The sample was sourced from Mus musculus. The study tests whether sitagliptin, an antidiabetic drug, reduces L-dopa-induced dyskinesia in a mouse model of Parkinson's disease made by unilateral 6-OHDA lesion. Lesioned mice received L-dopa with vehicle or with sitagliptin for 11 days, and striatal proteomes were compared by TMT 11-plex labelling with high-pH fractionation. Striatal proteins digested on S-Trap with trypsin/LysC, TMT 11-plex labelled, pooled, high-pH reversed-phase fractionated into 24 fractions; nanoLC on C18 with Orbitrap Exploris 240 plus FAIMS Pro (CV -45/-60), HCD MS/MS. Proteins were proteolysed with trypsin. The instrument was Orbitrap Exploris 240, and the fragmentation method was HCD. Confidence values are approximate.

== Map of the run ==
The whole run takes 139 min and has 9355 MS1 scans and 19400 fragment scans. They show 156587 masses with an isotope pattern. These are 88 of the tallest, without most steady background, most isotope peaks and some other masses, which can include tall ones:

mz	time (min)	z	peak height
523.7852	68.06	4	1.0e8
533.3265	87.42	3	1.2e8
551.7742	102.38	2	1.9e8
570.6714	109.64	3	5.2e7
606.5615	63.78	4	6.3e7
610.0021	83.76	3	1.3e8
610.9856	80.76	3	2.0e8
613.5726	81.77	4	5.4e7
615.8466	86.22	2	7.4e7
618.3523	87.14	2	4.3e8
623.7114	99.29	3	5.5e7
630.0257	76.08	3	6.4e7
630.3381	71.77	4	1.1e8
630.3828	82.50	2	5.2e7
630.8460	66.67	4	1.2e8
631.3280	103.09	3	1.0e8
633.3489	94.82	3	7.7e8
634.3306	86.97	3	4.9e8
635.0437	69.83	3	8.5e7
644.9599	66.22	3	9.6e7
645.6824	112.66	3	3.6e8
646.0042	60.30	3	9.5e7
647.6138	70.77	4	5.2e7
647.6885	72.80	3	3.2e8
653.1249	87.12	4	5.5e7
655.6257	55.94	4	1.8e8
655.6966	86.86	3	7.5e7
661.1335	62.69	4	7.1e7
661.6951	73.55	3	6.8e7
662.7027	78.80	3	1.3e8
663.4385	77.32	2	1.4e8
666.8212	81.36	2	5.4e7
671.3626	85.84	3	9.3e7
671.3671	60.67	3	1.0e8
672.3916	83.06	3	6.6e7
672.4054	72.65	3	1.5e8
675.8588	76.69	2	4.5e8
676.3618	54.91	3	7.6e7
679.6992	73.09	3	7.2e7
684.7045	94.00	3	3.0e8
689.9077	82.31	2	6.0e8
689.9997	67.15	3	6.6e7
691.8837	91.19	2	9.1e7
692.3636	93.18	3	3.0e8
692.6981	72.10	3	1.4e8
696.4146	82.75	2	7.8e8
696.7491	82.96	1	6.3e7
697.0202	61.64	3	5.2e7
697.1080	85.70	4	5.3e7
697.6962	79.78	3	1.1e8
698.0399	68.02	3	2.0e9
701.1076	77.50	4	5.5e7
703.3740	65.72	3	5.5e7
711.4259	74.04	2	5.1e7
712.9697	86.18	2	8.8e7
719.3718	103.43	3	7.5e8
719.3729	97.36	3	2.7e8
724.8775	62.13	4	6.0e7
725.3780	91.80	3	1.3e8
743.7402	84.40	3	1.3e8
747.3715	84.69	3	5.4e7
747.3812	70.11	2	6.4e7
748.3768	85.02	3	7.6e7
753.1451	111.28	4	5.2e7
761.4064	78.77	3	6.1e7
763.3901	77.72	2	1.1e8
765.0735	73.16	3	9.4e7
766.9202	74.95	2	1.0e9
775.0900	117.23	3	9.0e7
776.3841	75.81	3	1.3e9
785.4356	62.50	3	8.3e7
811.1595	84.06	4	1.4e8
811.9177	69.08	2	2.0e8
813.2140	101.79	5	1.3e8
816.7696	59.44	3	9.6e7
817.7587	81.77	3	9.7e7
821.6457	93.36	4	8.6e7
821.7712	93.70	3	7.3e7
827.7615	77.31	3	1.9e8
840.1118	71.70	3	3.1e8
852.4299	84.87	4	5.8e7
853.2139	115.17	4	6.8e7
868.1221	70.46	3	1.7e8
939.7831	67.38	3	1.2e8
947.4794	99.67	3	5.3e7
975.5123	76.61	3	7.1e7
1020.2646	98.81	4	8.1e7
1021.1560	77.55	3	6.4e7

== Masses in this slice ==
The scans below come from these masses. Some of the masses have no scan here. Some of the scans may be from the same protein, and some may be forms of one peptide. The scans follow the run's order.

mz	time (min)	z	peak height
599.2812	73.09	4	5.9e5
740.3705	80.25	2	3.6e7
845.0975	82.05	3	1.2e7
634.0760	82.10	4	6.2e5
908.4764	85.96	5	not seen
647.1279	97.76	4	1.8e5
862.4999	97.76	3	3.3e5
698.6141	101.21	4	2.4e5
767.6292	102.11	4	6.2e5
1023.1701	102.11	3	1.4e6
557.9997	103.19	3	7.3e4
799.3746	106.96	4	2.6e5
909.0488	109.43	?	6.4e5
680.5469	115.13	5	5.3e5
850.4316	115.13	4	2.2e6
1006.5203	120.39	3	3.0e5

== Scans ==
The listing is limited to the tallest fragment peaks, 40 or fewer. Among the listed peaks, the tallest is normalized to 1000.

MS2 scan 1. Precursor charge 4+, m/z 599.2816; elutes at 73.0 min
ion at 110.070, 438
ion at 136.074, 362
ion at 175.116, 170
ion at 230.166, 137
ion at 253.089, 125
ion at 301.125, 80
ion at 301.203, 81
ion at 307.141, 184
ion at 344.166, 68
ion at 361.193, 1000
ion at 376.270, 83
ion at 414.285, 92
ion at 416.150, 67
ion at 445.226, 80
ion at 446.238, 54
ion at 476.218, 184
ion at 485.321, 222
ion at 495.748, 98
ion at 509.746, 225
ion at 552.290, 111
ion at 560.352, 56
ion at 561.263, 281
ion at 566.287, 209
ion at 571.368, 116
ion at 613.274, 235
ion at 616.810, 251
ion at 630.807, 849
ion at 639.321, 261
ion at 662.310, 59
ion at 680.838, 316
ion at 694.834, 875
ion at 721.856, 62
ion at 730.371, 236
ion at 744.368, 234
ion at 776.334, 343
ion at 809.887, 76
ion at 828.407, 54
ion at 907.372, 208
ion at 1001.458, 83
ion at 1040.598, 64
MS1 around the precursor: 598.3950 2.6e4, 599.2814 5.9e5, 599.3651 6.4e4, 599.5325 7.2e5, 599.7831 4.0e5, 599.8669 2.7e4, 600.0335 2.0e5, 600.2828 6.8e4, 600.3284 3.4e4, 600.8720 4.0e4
Annotation:
- y(1) +R, 175.116
- y(2) +W, 361.193
- y(3) +D, 476.218
- y(4) +H, 613.274
- y(4)²⁺, 307.141
- y(5) +Y, 776.334
- y(6) +M, 907.372
- b(2) +(tmt)-SE, 446.238
- b(3) +D, 561.263
- b(4) +T, 662.310
- b(6)²⁺ +AR, 445.226
- b(7)²⁺ +E, 509.746
- b(8)²⁺ +I, 566.287
- b(9)²⁺ +E, 630.807
- b(10)²⁺ +Q, 694.834
- b(11)²⁺ +V, 744.368
- b(12)²⁺ +M, 809.887
- y(2)-NH3, 344.166
- b(7)-NH3, 1001.458
- internal-HD, 253.089
- internal-YH, 301.125
- internal-YHD, 416.150
- Imm-H, 110.070
- Imm-Y, 136.074
- cleaved tag, 230.166
Leading candidate: (tmt)-SEDTAREIEQVMYHDWR (high)
From: Small ribosomal subunit protein mS34 (Mrps34, Q9JIK9)

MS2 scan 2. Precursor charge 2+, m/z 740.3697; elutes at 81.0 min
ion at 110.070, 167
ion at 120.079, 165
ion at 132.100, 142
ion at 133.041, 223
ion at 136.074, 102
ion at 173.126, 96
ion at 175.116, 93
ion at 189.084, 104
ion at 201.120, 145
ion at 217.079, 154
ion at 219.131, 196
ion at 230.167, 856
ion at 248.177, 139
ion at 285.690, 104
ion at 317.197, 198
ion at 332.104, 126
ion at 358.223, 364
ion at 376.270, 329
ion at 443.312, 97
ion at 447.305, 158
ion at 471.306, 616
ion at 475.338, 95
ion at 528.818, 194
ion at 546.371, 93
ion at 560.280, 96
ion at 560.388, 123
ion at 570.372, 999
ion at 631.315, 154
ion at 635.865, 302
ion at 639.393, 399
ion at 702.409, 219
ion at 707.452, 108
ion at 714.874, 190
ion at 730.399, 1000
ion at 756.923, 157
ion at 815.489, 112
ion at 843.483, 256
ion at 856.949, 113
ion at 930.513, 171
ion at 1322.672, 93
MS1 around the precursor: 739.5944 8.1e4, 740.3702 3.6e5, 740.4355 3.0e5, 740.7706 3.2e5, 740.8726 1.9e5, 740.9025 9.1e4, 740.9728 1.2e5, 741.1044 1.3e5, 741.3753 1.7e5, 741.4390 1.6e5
Annotation:
- y(1) +L, 132.100
- y(2) +S, 219.131
- b(1) +(tmt)-Q, 358.223
- b(2) +I, 471.306
- b(3) +V, 570.372
- b(4) +C(cam), 730.399
- b(5) +I, 843.483
- b(6) +S, 930.513
- y(2)-H2O, 201.120
- a(2), 443.312
- a(4), 702.409
- a(5), 815.489
- internal-SE-CO, 189.084
- internal-SE, 217.079
- internal-SED, 332.104
- Imm-C(cam), 133.041
- cleaved tag, 230.167
Leading candidate: (tmt)-QIVC(cam)ISEDSSL (high)
From: Prostaglandin reductase 2 (Ptgr2, Q8VDQ1)

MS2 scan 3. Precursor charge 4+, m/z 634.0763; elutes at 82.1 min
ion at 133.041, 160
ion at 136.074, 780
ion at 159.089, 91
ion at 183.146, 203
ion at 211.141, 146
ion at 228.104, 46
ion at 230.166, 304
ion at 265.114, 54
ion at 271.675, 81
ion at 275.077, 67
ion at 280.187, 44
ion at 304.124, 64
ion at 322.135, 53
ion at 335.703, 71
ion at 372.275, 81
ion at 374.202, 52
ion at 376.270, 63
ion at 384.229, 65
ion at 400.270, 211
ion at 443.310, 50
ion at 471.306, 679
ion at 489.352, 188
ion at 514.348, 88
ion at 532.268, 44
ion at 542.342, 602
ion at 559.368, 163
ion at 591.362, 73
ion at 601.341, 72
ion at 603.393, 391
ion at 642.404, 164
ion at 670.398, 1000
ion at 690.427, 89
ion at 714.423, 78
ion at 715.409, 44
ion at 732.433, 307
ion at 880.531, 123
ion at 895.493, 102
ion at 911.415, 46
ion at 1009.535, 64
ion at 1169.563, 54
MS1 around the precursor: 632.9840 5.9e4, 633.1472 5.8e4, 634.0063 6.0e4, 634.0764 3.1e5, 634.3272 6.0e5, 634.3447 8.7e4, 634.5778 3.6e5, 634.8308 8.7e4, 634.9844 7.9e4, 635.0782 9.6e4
Annotation:
- y(2) +K(tmt)I, 489.352
- y(3) +N, 603.393
- y(4) +E, 732.433
- y(5) +Y, 895.493
- y(6) +N, 1009.535
- y(7) +C(cam), 1169.563
- b(2) +(tmt)-GI, 400.270
- b(3) +A, 471.306
- b(4) +A, 542.342
- b(5) +Q, 670.398
- b(7) +PL, 880.531
- y(4)-H2O, 714.423
- y(4)-NH3, 715.409
- a(2), 372.275
- a(3), 443.310
- a(4), 514.348
- a(5), 642.404
- internal-PL-CO, 183.146
- internal-PL, 211.141
- internal-YT, 265.114
- internal-C(cam)N, 275.077
- internal-YTG-H2O, 304.124
- internal-YTG, 322.135
- internal-PLY, 374.202
- internal-PLYTG, 532.268
- internal-ENK(tmt), 601.341
- Imm-C(cam), 133.041
- Imm-Y, 136.074
- cleaved tag, 230.166
Leading candidate: (tmt)-GIAAQPLYTGYC(cam)NYENK(tmt)I (high)
From: Beta-hexosaminidase subunit beta (Hexb, P20060)

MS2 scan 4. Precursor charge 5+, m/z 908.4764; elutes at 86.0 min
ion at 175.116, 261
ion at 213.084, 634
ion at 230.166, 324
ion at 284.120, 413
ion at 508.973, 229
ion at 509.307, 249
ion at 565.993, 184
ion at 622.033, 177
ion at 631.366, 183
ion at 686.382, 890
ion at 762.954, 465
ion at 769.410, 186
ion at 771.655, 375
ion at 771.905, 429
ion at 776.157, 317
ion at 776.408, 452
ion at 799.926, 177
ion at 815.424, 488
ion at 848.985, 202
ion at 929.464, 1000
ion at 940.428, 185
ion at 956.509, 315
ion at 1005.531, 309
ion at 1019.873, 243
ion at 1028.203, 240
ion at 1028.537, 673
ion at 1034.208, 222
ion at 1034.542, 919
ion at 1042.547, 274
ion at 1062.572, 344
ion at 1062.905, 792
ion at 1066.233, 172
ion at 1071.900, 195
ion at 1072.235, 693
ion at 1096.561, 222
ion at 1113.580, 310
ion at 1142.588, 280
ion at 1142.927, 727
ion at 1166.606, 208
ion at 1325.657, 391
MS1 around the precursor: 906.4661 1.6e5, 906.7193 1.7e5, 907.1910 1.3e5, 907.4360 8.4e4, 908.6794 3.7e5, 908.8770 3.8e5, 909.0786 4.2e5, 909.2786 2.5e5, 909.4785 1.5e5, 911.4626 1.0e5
Annotation:
- y(1) +R, 175.116
- y(6), 686.382
- y(7) +E, 815.424
- y(8) +N, 929.464
- y(9) +L, 1042.547
- y(10) +A, 1113.580
- y(12) +PD, 1325.657
- b(10)²⁺, 762.954
- b(10)³⁺, 508.973
- b(12)³⁺ +GN, 565.993
- b(14)³⁺ +PV, 631.366
- b(24)³⁺, 1034.208
- b(25)³⁺ +L, 1071.900
- b(27)³⁺ +PD, 1142.588
- y(10)-NH3, 1096.561
- internal-PDA, 284.120
- cleaved tag, 230.166
- b(10)³⁺ 13C, 509.307
- b(25)³⁺ 13C, 1072.235
- b(27)³⁺ 13C, 1142.927
Leading candidate: (tmt)-VVLNSRPGK(tmt)N(deam)GNPVAENFRVEEFSLPDALNEGQVQVR (fairly high)
From: Prostaglandin reductase 2 (Ptgr2, Q8VDQ1)

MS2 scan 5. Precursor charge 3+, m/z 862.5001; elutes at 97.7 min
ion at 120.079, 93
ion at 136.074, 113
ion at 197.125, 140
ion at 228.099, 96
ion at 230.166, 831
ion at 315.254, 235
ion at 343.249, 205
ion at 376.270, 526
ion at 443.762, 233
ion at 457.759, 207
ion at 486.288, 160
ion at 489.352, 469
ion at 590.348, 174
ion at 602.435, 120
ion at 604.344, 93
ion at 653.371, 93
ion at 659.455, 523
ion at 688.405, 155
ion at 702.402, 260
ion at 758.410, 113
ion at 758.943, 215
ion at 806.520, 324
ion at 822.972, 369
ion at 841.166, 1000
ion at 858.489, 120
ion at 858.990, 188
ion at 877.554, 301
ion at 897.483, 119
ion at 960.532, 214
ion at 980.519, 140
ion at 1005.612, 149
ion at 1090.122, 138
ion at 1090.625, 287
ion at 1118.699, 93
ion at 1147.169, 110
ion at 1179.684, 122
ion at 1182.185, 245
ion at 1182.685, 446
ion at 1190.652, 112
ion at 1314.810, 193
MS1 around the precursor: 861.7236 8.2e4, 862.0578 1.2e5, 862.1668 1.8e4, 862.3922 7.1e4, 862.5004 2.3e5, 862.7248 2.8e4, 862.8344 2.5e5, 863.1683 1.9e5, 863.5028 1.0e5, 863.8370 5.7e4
Annotation:
- y(1) +K(tmt), 376.270
- y(2) +L, 489.352
- y(3) +I, 602.435
- y(4) +G, 659.455
- y(5) +F, 806.520
- y(6) +A, 877.554
- y(7) +Q, 1005.612
- y(8) +I, 1118.699
- y(10) +PV, 1314.810
- b(1) +(tmt)-I, 343.249
- b(6), 758.410
- b(7)²⁺ +R, 457.759
- b(7)-NH3, 897.483
- a(1), 315.254
- prec-CH4SO³⁺, 841.166
- Imm-F, 120.079
- cleaved tag, 230.166
Leading candidate: (tmt)-IGGATERM(ox)PIPVIQAFGILK(tmt) (high)
From: Fumarate hydratase, mitochondrial (Fh, P97807)

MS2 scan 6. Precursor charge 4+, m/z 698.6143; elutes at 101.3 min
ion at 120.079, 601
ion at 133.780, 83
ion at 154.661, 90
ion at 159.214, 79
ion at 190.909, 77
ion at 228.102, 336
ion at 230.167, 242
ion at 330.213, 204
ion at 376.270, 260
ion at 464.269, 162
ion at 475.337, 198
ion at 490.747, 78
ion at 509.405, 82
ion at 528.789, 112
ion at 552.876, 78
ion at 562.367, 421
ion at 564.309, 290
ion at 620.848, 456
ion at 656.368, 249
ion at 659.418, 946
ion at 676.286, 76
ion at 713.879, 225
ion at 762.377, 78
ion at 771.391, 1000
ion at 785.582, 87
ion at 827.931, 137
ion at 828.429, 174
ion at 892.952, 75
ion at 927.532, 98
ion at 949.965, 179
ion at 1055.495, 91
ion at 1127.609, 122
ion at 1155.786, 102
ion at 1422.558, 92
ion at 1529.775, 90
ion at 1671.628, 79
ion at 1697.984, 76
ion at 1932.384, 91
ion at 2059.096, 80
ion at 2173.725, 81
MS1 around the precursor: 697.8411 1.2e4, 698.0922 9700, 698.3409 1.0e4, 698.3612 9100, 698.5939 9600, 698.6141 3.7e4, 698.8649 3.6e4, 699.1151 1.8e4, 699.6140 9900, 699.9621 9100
Annotation:
- y(1) +K(tmt), 376.270
- y(2) +V, 475.337
- y(3) +S, 562.367
- y(4) +P, 659.418
- y(4)²⁺, 330.213
- b(6), 927.532
- b(6)²⁺, 464.269
- b(7)²⁺ +E, 528.789
- b(8) +A, 1127.609
- b(8)²⁺, 564.309
- b(9)²⁺ +L, 620.848
- b(10)²⁺ +A, 656.368
- b(11)²⁺ +D, 713.879
- b(12)²⁺ +D, 771.391
- b(13)²⁺ +L, 827.931
- b(15)²⁺ +ED, 949.965
- Imm-F, 120.079
- cleaved tag, 230.167
- b(13)²⁺ 13C, 828.429
Leading candidate: (tmt)-VVREVDEALADDLEDSFPSVK(tmt) (high)
From: Protein SAAL1 (Saal1, Q9D2C2)

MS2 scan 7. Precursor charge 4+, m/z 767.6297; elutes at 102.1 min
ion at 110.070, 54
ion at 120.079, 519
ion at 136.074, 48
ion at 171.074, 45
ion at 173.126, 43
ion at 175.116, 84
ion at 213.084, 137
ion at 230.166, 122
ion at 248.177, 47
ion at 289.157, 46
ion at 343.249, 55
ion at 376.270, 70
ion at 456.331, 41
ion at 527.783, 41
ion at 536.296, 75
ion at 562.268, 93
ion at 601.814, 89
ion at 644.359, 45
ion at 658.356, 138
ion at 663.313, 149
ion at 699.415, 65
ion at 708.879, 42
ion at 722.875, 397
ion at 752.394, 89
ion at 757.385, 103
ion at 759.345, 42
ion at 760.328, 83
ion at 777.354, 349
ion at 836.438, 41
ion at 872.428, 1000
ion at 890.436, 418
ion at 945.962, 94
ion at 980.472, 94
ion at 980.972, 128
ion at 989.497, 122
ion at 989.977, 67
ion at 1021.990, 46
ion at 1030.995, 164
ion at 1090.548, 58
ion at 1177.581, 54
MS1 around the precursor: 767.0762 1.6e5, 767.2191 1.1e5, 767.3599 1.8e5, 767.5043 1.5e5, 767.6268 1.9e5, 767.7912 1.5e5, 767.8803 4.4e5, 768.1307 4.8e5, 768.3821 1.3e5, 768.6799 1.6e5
Annotation:
- y(1) +R, 175.116
- y(2) +N, 289.157
- y(4) +C(cam)L, 562.268
- y(5) +T, 663.313
- y(6) +N, 777.354
- y(7) +L, 890.436
- y(8) +V, 989.497
- y(9) +T, 1090.548
- y(10) +S, 1177.581
- b(1) +(tmt)-L, 343.249
- b(2) +L, 456.331
- b(4) +NE, 699.415
- b(7)²⁺ +TRD, 536.296
- b(8)²⁺ +M, 601.814
- b(9)²⁺ +L, 658.356
- b(10)²⁺ +E, 722.875
- b(13)²⁺ +SPD, 872.428
- b(14)²⁺ +F, 945.962
- y(6)-H2O, 759.345
- y(6)-NH3, 760.328
- b(7)-NH3²⁺, 527.783
- b(11)-H2O²⁺, 757.385
- b(15)-H2O²⁺, 980.472
- b(15)-NH3²⁺, 980.972
- b(16)-H2O²⁺, 1030.995
- internal-PD, 213.084
- Imm-F, 120.079
- cleaved tag, 230.166
Leading candidate: (tmt)-LLNETRDMLESPDFSTVLNTC(cam)LNR (high)
From: Peroxisomal biogenesis factor 3 (Pex3, Q9QXY9)

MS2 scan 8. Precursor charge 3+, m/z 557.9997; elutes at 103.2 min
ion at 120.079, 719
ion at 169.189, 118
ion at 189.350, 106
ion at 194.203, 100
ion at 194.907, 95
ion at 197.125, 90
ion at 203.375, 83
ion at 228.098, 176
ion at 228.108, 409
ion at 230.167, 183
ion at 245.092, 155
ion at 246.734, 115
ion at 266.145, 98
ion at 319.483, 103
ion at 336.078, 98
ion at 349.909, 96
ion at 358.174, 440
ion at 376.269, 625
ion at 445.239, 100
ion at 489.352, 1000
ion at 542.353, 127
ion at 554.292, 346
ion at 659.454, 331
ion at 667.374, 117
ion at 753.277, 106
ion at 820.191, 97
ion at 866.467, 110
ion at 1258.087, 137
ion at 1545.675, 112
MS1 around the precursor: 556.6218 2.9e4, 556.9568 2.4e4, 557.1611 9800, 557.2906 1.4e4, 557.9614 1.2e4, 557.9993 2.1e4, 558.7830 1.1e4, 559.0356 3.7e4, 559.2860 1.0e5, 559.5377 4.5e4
Compared with scan 5, this peptide measures about 913.50 Da lighter. Recurring here: scan 5's y(1), y(2) and y(4).
Annotation:
- y(1) +K(tmt), 376.269
- y(2) +L, 489.352
- y(4) +GI, 659.454
- b(2) +M(ox)P, 245.092
- b(3) +I, 358.174
- b(5) +PV, 554.292
- b(6) +I, 667.374
- b(8) +QA, 866.467
- internal-PV, 197.125
- Imm-F, 120.079
- cleaved tag, 230.167
Leading candidate: M(ox)PIPVIQAFGILK(tmt) (fairly high)
From: Fumarate hydratase, mitochondrial (Fh, P97807)

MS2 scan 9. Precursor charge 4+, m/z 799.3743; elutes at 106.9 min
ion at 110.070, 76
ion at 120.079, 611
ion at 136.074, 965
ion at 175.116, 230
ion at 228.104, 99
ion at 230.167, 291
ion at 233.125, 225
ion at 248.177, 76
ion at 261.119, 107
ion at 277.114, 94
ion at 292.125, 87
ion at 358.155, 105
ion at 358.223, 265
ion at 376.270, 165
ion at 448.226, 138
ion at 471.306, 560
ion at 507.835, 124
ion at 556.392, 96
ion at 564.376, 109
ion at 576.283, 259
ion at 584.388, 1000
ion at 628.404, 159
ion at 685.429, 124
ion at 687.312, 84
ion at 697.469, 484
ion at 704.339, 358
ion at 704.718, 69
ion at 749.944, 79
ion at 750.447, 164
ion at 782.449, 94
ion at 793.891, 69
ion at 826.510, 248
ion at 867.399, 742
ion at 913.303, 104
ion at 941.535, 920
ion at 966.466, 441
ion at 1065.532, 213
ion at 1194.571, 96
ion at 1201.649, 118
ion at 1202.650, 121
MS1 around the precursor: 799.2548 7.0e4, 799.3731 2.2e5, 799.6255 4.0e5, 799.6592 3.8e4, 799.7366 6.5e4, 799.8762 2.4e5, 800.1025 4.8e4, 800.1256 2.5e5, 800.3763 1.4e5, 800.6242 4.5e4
Annotation:
- y(1) +R, 175.116
- y(3) +C(cam)L, 448.226
- y(4) +Q, 576.283
- y(5) +Q, 704.339
- y(6) +Y, 867.399
- y(7) +V, 966.466
- y(8) +V, 1065.532
- y(9) +E, 1194.571
- b(1) +(tmt)-Q, 358.223
- b(2) +L, 471.306
- b(3) +I, 584.388
- b(4) +I, 697.469
- b(5) +E, 826.510
- b(6) +D, 941.535
- b(8) +PY, 1201.649
- y(5)-NH3, 687.312
- a(3), 556.392
- internal-PY-CO, 233.125
- internal-PY, 261.119
- internal-FE, 277.114
- internal-YQ, 292.125
- internal-IED, 358.155
- Imm-F, 120.079
- Imm-Y, 136.074
- cleaved tag, 230.167
- b(8) 13C, 1202.650
Leading candidate: (tmt)-QLIIEDPYYGN(deam)DSDFEVVYQQC(cam)LR (medium); or (tmt)-QLIIEDPYYGNDSDFEVVYQQC(cam)LR as its M+1 isotope (very low)
A deamidated peptide is hard to tell from a heavier isotope of the unmodified one.
From: Low molecular weight phosphotyrosine protein phosphatase (Acp1, Q9D358)

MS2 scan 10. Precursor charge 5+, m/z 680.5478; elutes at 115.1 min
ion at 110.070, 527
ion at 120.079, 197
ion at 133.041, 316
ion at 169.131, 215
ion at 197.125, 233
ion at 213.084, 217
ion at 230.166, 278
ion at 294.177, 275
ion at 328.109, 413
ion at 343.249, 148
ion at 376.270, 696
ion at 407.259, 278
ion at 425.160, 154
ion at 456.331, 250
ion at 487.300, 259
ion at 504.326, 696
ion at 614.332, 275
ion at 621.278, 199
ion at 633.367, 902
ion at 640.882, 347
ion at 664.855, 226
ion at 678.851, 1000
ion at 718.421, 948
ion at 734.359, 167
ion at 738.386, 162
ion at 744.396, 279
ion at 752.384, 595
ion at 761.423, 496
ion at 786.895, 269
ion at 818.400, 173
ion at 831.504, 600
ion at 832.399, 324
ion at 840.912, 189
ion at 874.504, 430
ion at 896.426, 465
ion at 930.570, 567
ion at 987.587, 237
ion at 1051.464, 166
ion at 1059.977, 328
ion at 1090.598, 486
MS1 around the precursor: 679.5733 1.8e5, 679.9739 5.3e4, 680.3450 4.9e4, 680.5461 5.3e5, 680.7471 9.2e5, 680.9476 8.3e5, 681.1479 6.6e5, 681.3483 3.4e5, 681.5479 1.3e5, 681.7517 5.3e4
Annotation:
- y(1) +K(tmt), 376.270
- y(2) +Q, 504.326
- y(3) +E, 633.367
- y(4) +Q, 761.423
- y(5) +L, 874.504
- y(6) +I, 987.587
- y(9)²⁺ +PPV, 640.882
- b(1) +(tmt)-L, 343.249
- b(2) +L, 456.331
- b(4) +FD, 718.421
- b(5) +L, 831.504
- b(6) +V, 930.570
- b(7) +C(cam), 1090.598
- b(8)²⁺ +H, 614.332
- b(9)²⁺ +E, 678.851
- b(10)²⁺ +F, 752.384
- b(11)²⁺ +C(cam), 832.399
- b(12)²⁺ +Q, 896.426
- b(15)²⁺ +PDD, 1059.977
- y(2)-NH3, 487.300
- y(4)-NH3, 744.396
- b(15)-NH3²⁺, 1051.464
- internal-PV-CO, 169.131
- internal-PV, 197.125
- internal-PD, 213.084
- internal-PPV, 294.177
- internal-PDD, 328.109
- internal-PPVI, 407.259
- internal-PDDP, 425.160
- internal-PDDPPV, 621.278
- Imm-H, 110.070
- Imm-F, 120.079
- Imm-C(cam), 133.041
- cleaved tag, 230.166
Leading candidate: (tmt)-LLFDLVC(cam)HEFC(cam)QPDDPPVILQEQK(tmt) (high)
From: Protein SAAL1 (Saal1, Q9D2C2)

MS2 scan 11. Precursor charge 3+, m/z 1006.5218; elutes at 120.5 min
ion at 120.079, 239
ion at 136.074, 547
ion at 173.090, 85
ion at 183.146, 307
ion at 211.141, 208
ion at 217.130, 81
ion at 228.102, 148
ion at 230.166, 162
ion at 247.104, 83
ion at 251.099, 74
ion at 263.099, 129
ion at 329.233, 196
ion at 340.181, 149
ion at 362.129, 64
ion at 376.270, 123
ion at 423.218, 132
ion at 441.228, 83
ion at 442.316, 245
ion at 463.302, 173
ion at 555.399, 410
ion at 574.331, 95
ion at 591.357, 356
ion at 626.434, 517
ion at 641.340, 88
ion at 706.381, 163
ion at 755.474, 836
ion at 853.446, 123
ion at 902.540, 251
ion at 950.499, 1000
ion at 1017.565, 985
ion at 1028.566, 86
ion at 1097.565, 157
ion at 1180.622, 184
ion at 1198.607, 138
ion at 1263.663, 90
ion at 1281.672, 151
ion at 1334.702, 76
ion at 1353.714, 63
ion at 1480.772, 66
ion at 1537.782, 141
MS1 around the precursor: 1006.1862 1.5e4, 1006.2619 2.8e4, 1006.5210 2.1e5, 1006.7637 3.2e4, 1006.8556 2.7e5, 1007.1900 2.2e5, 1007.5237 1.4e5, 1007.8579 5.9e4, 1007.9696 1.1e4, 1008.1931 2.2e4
Annotation:
- y(1) +K(tmt), 376.270
- y(2) +S, 463.302
- y(3) +Q, 591.357
- y(4) +D, 706.381
- y(5) +F, 853.446
- y(6) +P, 950.499
- y(7) +F, 1097.565
- y(8) +T, 1198.607
- y(11) +PLE, 1537.782
- b(1) +(tmt)-V, 329.233
- b(2) +I, 442.316
- b(3) +L, 555.399
- b(4) +A, 626.434
- b(5) +E, 755.474
- b(6) +F, 902.540
- b(7) +D, 1017.565
- b(8) +Y, 1180.622
- b(9) +T, 1281.672
- b(11) +AQ, 1480.772
- y(3)-NH3, 574.331
- b(9)-H2O, 1263.663
- b(10)-H2O, 1334.702
- internal-TA, 173.090
- internal-PL-CO, 183.146
- internal-PL, 211.141
- internal-FD, 263.099
- internal-PLE, 340.181
- internal-PLET, 441.228
- Imm-F, 120.079
- Imm-Y, 136.074
- cleaved tag, 230.166
Leading candidate: (tmt)-VILAEFDYTAQPLETFPFDQSK(tmt) (high)
From: Sulfide:quinone oxidoreductase, mitochondrial (Sqor, Q9R112)

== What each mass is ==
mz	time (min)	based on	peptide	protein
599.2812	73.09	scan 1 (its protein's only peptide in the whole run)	(tmt)-SEDTAREIEQVMYHDWR	Mrps34 (rests on one peptide)
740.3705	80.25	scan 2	(tmt)-QIVC(cam)ISEDSSL	Ptgr2
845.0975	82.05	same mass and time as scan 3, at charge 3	(tmt)-GIAAQPLYTGYC(cam)NYENK(tmt)I	Hexb
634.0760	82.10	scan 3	(tmt)-GIAAQPLYTGYC(cam)NYENK(tmt)I	Hexb
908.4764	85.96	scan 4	(tmt)-VVLNSRPGK(tmt)N(deam)GNPVAENFRVEEFSLPDALNEGQVQVR	Ptgr2
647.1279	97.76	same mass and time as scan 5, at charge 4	(tmt)-IGGATERM(ox)PIPVIQAFGILK(tmt)	Fh
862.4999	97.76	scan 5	(tmt)-IGGATERM(ox)PIPVIQAFGILK(tmt)	Fh
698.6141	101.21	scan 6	(tmt)-VVREVDEALADDLEDSFPSVK(tmt)	Saal1
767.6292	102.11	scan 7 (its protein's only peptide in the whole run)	(tmt)-LLNETRDMLESPDFSTVLNTC(cam)LNR	Pex3 (rests on one peptide)
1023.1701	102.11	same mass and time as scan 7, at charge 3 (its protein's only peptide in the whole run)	(tmt)-LLNETRDMLESPDFSTVLNTC(cam)LNR	Pex3 (rests on one peptide)
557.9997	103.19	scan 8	M(ox)PIPVIQAFGILK(tmt)	Fh
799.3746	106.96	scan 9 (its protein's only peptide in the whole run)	(tmt)-QLIIEDPYYGN(deam)DSDFEVVYQQC(cam)LR (uncertain)	Acp1 (rests on one peptide)
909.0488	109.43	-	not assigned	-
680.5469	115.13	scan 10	(tmt)-LLFDLVC(cam)HEFC(cam)QPDDPPVILQEQK(tmt)	Saal1
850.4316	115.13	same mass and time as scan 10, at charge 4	(tmt)-LLFDLVC(cam)HEFC(cam)QPDDPPVILQEQK(tmt)	Saal1
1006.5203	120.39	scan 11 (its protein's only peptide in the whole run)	(tmt)-VILAEFDYTAQPLETFPFDQSK(tmt)	Sqor (rests on one peptide)

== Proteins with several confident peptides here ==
- Scans 2 and 4: 2 peptides of Prostaglandin reductase 2 (Ptgr2, Q8VDQ1). These scans cover residues 6-42 and 341-351 of its 351 residues.
- Scans 5 and 8: 2 peptides of Fumarate hydratase, mitochondrial (Fh, P97807). These scans cover residues 78-97 of its 507 residues.
- Scans 6 and 10: 2 peptides of Protein SAAL1 (Saal1, Q9D2C2). These scans cover residues 297-320 and 451-471 of its 474 residues.